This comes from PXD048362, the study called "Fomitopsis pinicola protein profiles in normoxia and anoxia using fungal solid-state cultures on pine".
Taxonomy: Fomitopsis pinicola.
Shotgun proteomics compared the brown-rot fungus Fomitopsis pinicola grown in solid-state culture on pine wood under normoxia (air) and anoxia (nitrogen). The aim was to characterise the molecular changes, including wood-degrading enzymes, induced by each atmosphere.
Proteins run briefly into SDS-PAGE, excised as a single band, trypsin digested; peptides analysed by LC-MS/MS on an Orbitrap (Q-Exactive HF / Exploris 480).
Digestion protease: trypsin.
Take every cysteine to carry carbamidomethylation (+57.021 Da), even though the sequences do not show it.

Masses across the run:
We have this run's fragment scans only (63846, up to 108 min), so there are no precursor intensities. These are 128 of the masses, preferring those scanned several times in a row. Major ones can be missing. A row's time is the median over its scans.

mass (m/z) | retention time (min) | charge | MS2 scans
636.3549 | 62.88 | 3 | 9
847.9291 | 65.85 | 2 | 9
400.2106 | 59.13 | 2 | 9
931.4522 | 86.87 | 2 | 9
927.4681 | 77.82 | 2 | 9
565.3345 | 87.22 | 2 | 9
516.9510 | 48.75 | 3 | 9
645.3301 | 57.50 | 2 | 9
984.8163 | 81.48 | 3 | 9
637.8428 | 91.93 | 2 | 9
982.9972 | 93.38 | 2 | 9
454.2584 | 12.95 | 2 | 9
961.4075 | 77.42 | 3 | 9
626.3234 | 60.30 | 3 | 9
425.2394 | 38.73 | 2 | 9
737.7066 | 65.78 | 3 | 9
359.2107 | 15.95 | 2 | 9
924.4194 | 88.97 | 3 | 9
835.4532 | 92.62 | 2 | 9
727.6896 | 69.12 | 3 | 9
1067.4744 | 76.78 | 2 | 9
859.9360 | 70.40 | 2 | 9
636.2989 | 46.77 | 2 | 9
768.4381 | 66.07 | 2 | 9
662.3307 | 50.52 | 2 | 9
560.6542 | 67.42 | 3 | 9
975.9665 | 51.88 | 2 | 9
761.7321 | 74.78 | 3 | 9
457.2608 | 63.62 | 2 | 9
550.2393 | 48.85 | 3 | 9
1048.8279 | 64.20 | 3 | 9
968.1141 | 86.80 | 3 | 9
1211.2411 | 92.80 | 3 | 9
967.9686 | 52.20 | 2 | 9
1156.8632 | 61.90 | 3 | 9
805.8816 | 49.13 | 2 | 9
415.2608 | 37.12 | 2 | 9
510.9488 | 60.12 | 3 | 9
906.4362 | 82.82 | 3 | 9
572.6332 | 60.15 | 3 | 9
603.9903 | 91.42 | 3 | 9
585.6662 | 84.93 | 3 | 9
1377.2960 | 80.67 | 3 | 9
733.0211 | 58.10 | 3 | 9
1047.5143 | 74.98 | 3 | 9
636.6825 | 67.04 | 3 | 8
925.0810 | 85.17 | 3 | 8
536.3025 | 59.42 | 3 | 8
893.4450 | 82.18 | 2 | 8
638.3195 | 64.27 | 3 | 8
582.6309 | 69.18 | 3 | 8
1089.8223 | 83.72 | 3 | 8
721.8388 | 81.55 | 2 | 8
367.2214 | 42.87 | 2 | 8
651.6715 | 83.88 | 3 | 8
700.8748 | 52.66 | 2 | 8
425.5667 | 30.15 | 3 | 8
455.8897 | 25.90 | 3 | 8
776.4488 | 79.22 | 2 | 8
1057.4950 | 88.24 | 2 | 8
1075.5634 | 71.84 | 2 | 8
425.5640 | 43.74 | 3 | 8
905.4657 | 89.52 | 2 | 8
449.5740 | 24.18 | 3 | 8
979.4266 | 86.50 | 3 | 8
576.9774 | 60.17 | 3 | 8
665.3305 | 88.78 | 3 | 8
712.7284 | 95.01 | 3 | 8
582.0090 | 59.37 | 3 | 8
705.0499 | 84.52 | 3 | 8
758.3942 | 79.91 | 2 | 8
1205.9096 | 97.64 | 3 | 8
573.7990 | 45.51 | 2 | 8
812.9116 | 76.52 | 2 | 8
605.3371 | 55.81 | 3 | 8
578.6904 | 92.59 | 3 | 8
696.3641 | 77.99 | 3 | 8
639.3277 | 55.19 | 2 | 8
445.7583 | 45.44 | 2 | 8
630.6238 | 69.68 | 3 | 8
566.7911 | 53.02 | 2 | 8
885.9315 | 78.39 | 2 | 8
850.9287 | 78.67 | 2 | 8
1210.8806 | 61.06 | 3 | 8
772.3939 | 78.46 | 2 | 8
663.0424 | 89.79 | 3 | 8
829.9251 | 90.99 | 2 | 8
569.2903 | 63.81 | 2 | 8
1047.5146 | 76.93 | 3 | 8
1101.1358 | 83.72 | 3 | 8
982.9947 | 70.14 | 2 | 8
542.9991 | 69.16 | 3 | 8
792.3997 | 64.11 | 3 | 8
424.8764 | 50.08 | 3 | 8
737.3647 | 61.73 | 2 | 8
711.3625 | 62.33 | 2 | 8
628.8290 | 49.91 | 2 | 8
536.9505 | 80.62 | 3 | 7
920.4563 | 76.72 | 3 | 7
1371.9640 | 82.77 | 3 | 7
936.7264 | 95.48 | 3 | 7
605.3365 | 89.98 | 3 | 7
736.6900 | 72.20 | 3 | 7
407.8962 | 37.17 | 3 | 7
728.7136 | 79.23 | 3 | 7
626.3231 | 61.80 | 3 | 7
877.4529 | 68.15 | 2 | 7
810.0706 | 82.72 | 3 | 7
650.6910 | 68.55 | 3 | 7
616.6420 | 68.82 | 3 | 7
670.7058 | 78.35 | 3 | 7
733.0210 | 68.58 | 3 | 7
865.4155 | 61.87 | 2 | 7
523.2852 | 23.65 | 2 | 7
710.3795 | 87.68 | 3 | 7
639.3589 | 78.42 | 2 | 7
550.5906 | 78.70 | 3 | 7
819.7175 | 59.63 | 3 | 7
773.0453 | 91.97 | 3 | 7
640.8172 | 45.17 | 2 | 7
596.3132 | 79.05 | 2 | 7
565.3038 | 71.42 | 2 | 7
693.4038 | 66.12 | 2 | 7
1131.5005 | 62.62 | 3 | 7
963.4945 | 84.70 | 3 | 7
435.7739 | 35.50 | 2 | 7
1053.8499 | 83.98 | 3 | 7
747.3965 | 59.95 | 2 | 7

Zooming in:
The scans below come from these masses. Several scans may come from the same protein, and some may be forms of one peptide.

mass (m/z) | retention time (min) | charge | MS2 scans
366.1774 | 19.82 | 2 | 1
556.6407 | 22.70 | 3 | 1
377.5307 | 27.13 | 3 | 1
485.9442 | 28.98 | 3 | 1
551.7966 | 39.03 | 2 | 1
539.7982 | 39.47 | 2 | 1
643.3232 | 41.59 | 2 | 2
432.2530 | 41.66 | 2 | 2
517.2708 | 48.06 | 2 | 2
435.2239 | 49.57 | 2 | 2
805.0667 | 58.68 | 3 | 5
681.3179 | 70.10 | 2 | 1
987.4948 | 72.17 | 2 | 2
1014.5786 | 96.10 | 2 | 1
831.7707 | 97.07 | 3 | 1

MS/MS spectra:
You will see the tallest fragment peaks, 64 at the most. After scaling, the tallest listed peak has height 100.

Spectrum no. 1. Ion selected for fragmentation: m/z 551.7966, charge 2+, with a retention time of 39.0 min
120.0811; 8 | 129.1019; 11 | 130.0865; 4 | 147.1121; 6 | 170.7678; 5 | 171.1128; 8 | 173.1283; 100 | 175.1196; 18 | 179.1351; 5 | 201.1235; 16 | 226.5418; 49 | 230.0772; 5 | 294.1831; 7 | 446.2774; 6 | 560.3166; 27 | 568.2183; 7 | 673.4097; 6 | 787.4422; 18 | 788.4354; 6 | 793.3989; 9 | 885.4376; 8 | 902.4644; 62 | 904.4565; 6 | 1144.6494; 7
Suggested sequence: SIDNINSALR (prob. 99%)
Fragment matches:
ion	m/z
y1	175.1196
y4	446.2774
y5	560.3166
y6	673.4097
y7	787.4422
y8	902.4644
b2	201.1235
y8-NH3	885.4376
a2	173.1283
int DN	230.0772

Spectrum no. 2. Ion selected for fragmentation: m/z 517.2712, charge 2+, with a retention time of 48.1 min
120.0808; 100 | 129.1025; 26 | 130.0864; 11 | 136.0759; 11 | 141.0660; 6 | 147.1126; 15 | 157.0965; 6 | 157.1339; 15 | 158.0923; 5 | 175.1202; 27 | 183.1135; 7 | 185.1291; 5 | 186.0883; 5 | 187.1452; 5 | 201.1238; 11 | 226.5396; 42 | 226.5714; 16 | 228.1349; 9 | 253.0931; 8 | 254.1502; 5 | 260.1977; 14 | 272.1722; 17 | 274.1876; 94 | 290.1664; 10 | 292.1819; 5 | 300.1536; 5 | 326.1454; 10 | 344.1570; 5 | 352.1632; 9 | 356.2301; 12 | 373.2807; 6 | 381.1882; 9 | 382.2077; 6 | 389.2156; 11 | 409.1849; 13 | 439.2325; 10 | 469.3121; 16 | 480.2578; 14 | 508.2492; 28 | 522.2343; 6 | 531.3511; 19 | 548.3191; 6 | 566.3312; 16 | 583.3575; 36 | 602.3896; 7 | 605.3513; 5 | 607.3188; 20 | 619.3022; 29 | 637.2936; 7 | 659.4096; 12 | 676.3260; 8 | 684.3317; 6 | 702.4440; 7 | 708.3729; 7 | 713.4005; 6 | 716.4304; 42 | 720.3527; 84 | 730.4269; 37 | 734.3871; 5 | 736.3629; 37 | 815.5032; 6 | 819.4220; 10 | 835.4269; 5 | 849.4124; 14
Suggested sequence: AIDLVMSER (prob. 90%)
Fragment matches:
ion	m/z
y1	175.1202
y4	522.2343
y6	734.3871
y7	849.4124
b2	185.1291
b3	300.1536
y1-NH3	158.0923
a2	157.1339
Another precursor seems to contribute: KGVAINFVTTEDVR (3+, m/z 516.95): y2 274.1876, b4 356.2301, y3 389.2156, b5 469.3121, b6 583.3575, y5 619.3022, y6 720.3527, b7 730.4269, y7 819.4220

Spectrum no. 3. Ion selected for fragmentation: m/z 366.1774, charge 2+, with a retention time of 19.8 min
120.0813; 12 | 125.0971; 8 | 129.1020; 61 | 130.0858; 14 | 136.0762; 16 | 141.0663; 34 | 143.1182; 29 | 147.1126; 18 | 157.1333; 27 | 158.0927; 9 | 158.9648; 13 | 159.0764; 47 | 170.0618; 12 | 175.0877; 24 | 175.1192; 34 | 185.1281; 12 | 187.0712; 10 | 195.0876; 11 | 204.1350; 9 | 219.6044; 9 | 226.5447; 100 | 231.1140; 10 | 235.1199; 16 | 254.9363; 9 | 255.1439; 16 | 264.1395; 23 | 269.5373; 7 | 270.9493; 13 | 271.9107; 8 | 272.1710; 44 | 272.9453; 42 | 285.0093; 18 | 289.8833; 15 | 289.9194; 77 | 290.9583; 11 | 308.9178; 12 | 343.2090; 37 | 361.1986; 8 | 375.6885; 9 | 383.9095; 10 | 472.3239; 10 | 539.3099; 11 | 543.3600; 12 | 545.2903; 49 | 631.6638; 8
Suggested sequence: no confident match

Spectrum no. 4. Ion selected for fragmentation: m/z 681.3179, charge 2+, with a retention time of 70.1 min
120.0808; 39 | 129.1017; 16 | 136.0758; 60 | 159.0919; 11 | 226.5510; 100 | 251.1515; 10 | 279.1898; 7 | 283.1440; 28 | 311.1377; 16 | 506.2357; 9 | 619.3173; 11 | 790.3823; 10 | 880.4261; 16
Suggested sequence: YFGNPEAAHLWG (prob. 60%)
Fragment matches:
ion	m/z
y8	880.4261
b2	311.1377
a2	283.1440
int HL	251.1515
int PEAAH	506.2357
int PEAAHL	619.3173
F immonium	120.0808
Y immonium	136.0758
W immonium	159.0919

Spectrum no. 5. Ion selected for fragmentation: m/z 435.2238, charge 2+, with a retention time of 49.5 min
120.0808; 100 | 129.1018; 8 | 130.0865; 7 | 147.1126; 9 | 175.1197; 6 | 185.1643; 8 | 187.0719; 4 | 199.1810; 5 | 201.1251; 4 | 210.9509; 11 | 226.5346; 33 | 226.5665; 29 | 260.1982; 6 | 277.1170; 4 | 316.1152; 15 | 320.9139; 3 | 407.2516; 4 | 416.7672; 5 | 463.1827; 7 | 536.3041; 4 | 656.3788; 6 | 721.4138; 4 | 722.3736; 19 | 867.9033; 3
Suggested sequence: FGEEFIK (prob. 90%)
Fragment matches:
ion	m/z
y1	147.1126
y2	260.1982
y4	536.3041
y6	722.3736
b4	463.1827
y1-H2O	129.1018
y1-NH3	130.0865
int GE	187.0719
int EF	277.1170
int GEE	316.1152
F immonium	120.0808

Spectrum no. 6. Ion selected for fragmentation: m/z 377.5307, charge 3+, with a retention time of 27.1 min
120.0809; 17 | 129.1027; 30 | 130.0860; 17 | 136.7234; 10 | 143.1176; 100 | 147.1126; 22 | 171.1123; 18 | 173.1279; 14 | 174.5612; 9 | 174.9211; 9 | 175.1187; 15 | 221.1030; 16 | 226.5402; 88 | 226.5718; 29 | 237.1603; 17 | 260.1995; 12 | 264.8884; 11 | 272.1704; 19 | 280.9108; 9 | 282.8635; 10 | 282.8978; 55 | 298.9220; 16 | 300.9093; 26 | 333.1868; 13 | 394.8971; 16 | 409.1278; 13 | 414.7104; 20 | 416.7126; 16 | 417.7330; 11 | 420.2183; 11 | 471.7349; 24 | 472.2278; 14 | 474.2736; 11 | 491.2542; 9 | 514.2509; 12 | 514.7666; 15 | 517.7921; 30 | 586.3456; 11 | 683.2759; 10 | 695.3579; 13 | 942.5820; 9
Suggested sequence: GLQHCFQLK (prob. 99%)
Fragment matches:
ion	m/z
y1	147.1126
y2	260.1995
y5	695.3579
y6^2	416.7126
b2	171.1123
y1-H2O	129.1027
y1-NH3	130.0860
y7-NH3^2	472.2278
a2	143.1176
F immonium	120.0809

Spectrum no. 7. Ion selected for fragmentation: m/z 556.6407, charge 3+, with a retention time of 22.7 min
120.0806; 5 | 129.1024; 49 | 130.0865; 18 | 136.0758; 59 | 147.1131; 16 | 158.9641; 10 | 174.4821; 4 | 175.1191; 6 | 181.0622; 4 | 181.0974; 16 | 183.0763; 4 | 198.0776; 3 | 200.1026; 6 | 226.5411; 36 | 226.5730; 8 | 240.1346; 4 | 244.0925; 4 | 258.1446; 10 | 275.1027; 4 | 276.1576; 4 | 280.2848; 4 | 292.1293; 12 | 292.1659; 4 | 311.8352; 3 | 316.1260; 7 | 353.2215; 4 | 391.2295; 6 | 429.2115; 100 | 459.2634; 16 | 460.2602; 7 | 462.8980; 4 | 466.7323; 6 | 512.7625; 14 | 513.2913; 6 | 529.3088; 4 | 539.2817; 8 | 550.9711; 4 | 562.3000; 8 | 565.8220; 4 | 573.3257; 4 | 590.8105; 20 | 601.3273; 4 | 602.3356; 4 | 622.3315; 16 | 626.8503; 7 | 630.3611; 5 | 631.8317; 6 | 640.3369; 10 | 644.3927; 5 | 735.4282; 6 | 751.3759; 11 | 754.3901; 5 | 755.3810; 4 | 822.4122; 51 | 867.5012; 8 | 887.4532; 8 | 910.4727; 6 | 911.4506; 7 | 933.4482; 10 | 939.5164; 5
Suggested sequence: no peptide assigned

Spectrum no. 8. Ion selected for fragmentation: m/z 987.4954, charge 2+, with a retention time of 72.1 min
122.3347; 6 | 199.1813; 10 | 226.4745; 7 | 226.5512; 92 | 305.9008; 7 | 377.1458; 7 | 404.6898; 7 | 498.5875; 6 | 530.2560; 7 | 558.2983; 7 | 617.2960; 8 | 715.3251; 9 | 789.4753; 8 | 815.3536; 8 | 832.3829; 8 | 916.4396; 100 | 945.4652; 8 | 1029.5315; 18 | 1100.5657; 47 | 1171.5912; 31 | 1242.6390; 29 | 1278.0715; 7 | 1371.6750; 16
Suggested sequence: ILDNFEAAALPTTSPEER (prob. 90%)
Fragment matches:
ion	m/z
y4	530.2560
y5	617.2960
y8	916.4396
y9	1029.5315
y10	1100.5657
y11	1171.5912
y12	1242.6390
y13	1371.6750
b9	945.4652
b6-NH3	715.3251
a2	199.1813
int DNF	377.1458

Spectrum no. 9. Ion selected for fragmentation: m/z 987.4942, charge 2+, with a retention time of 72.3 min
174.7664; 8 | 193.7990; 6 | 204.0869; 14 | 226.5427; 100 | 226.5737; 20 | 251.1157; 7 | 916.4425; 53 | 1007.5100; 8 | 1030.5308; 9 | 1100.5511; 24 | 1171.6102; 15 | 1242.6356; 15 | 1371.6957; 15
Same precursor as scan 8 and at about the same time. Shared peaks include that scan's y8, y10, y11, y12 and y13.
Suggested sequence: ILDNFEAAALPTTSPEER (prob. 90%)
Fragment matches:
ion	m/z
y8	916.4425
y10	1100.5511
y11	1171.6102
y12	1242.6356
y13	1371.6957

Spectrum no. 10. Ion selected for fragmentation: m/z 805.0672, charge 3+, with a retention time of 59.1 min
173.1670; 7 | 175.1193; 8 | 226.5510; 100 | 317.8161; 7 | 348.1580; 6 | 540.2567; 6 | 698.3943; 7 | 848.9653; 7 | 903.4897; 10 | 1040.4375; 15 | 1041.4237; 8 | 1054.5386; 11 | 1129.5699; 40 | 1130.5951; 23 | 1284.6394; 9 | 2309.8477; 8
Suggested sequence: not identified

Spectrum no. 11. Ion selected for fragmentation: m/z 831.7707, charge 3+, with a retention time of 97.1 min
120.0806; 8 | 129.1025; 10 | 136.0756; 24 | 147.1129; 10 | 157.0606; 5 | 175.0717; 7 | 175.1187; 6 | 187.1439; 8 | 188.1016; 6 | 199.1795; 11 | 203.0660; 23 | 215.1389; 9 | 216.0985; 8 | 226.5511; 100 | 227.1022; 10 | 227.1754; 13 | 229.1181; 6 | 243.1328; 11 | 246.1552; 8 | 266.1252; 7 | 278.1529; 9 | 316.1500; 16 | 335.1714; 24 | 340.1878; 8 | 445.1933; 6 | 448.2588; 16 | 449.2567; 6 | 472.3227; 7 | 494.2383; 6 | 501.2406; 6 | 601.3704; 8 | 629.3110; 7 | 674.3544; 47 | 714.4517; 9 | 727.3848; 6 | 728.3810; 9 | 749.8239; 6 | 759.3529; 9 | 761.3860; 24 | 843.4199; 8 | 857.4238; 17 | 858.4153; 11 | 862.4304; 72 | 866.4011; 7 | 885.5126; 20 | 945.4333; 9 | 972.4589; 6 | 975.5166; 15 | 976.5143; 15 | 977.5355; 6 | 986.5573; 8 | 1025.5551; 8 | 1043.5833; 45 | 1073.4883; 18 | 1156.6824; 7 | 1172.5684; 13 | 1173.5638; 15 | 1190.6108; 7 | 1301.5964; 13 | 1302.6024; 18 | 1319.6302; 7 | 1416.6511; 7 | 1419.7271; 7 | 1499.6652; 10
Suggested sequence: ILLNSGEFYANDLGTGNLELLAR (prob. 98%)
Fragment matches:
ion	m/z
y1	175.1187
y2	246.1552
y4	472.3227
y5	601.3704
y6	714.4517
y8	885.5126
y9	986.5573
y10	1043.5833
y11	1156.6824
y22^2	1190.6108
b2	227.1754
b12-H2O	1319.6302
a2	199.1795
int GTG	216.0985
F immonium	120.0806
Y immonium	136.0756
Another precursor seems to contribute: SDLESYIHQVENTITSPEIGMK (3+, m/z 831.07): y1 147.1129, b2 203.0660, y2 278.1529, b3 316.1500, y3 335.1714, b4 445.1933, y4 448.2588, y6 674.3544, y7 761.3860, y8 862.4304, b8 945.4333, y9 975.5166, b9 1073.4883, b11 1301.5964

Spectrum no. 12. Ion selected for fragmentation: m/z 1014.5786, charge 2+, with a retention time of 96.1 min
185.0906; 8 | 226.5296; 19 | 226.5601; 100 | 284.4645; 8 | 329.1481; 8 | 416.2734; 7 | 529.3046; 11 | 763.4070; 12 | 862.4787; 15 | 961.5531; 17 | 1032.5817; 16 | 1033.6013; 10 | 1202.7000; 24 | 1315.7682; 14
Suggested sequence: VIATAQELGIAVVAYSPLGR (prob. 90%)
Fragment matches:
ion	m/z
y5	529.3046
y7	763.4070
y8	862.4787
y9	961.5531
y10	1032.5817
y12	1202.7000
y13	1315.7682
int SP	185.0906

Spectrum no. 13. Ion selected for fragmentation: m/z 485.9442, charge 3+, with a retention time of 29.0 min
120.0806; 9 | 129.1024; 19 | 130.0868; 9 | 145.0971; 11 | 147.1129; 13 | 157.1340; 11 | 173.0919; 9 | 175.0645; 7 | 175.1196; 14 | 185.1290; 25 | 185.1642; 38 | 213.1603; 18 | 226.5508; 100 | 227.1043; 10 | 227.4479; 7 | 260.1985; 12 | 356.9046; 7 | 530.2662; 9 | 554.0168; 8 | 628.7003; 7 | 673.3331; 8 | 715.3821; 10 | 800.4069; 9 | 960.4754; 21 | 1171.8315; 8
Suggested sequence: LVIAVGSTSSTHGVK (prob. 90%)
Fragment matches:
ion	m/z
y1	147.1129
y10	960.4754
b2	213.1603
y1-H2O	129.1024
y1-NH3	130.0868
a2	185.1642

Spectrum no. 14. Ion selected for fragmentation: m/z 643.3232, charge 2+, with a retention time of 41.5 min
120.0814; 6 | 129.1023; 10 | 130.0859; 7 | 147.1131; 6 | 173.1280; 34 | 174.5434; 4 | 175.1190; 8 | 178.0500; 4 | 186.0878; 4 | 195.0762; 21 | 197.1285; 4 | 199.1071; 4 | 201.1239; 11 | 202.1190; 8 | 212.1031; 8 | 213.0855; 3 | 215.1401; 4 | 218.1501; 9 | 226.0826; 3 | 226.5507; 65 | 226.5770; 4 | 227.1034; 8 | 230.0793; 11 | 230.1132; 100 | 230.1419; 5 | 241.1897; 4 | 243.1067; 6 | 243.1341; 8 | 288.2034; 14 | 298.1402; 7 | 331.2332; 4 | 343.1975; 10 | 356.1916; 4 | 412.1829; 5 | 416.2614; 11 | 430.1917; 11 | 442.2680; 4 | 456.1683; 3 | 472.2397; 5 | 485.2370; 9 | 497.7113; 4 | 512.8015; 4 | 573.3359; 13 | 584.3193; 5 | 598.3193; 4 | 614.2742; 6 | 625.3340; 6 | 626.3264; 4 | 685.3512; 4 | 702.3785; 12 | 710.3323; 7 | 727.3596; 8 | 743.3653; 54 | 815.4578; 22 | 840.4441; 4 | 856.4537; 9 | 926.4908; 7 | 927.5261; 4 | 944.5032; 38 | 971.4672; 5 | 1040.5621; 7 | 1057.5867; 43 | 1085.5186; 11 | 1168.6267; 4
Suggested sequence: SINDLPENDIR (prob. 99%)
Fragment matches:
ion	m/z
y1	175.1190
y2	288.2034
y6	743.3653
y7	856.4537
y8	971.4672
y9	1085.5186
b2	201.1239
b4	430.1917
b3-NH3	298.1402
b4-H2O	412.1829
a2	173.1280
int PEND	456.1683
Another precursor seems to contribute: TQIELENQIAK (2+, m/z 643.85): y1 147.1131, y2 218.1501, b2 230.1132, y3 331.2332, b3 343.1975, b4 472.2397, y5 573.3359, y6 702.3785, y7 815.4578, y8 944.5032, y9 1057.5867

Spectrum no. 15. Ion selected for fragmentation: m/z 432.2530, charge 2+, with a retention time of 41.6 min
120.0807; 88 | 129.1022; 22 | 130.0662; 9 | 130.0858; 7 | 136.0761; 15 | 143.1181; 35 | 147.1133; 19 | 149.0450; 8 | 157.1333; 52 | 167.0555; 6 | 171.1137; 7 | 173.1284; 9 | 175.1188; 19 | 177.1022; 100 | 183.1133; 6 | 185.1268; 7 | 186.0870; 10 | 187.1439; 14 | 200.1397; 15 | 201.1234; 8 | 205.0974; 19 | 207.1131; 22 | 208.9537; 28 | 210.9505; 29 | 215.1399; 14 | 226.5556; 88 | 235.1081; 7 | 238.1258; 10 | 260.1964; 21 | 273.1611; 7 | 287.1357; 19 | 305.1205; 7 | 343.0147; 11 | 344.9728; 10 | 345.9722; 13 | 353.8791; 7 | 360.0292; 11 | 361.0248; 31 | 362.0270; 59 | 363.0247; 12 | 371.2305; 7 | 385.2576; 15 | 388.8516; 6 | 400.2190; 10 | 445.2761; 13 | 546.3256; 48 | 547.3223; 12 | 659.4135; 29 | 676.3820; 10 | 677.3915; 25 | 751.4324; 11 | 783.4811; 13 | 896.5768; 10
Suggested sequence: GFLTGQIK (prob. 99%)
Fragment matches:
ion	m/z
y1	147.1133
y2	260.1964
y4	445.2761
y5	546.3256
y6	659.4135
b2	205.0974
y1-H2O	129.1022
y1-NH3	130.0858
y3-NH3	371.2305
a2	177.1022
int TGQ	287.1357
int LTGQ	400.2190
F immonium	120.0807

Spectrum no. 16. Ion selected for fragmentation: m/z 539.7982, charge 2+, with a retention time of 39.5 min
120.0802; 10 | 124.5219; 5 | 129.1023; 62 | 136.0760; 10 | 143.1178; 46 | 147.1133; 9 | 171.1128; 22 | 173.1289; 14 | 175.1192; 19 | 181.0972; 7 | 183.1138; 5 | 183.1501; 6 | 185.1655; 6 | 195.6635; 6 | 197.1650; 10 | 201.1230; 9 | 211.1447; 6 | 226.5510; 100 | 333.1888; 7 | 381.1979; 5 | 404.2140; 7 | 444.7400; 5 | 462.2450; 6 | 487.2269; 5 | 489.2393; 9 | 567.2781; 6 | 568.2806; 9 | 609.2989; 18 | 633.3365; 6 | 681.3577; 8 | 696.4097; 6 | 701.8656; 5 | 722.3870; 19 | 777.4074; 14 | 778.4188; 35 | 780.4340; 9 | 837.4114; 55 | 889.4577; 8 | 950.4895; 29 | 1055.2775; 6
Suggested sequence: KLDLFESAR (prob. 99%)
Fragment matches:
ion	m/z
y1	175.1192
y3	333.1888
y5	609.2989
y6	722.3870
y7	837.4114
y8	950.4895
F immonium	120.0802

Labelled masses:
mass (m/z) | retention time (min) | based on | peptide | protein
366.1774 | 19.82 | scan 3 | unknown | -
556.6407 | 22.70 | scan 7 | unknown | -
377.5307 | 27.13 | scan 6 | GLQHCFQLK | FAD/NAD-binding domain-containing protein (S8F070)
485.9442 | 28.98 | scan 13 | LVIAVGSTSSTHGVK | FAD/NAD-binding domain-containing protein (S8F070)
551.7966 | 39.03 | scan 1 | SIDNINSALR | NADP-dependent oxidoreductase domain-containing protein (S8EM75)
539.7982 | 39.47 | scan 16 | KLDLFESAR | NADP-dependent oxidoreductase domain-containing protein (S8EM75)
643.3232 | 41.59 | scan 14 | SINDLPENDIR | NADP-dependent oxidoreductase domain-containing protein (S8EM75)
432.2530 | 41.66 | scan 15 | GFLTGQIK | NADP-dependent oxidoreductase domain-containing protein (S8EM75)
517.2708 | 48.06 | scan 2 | AIDLVMSER | FAD/NAD-binding domain-containing protein (S8F070)
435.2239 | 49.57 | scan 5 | FGEEFIK | NADP-dependent oxidoreductase domain-containing protein (S8EM75)
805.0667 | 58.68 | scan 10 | unknown | -
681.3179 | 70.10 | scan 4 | YFGNPEAAHLWG (uncertain) | NADP-dependent oxidoreductase domain-containing protein (S8EM75), if the peptide is right
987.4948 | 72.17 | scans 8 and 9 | ILDNFEAAALPTTSPEER | FAD/NAD-binding domain-containing protein (S8F070)
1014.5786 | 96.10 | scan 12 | VIATAQELGIAVVAYSPLGR | NADP-dependent oxidoreductase domain-containing protein (S8EM75)
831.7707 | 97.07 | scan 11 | ILLNSGEFYANDLGTGNLELLAR | NADP-dependent oxidoreductase domain-containing protein (S8EM75)

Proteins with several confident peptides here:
- Scans 1, 5, 11, 12, 14, 15 and 16: 7 peptides of NADP-dependent oxidoreductase domain-containing protein (FOMPIDRAFT_1021199, S8EM75, Fomitopsis schrenkii). These scans cover residues 58-80, 115-124, 128-136, 200-238 and 244-250 of its 341 residues. Scan 4 may belong here too.
- Scans 2, 6, 8, 9 and 13: 4 peptides of FAD/NAD-binding domain-containing protein (FOMPIDRAFT_97467, S8F070, Fomitopsis schrenkii). These scans cover residues 230-238, 261-284 and 296-313 of its 675 residues.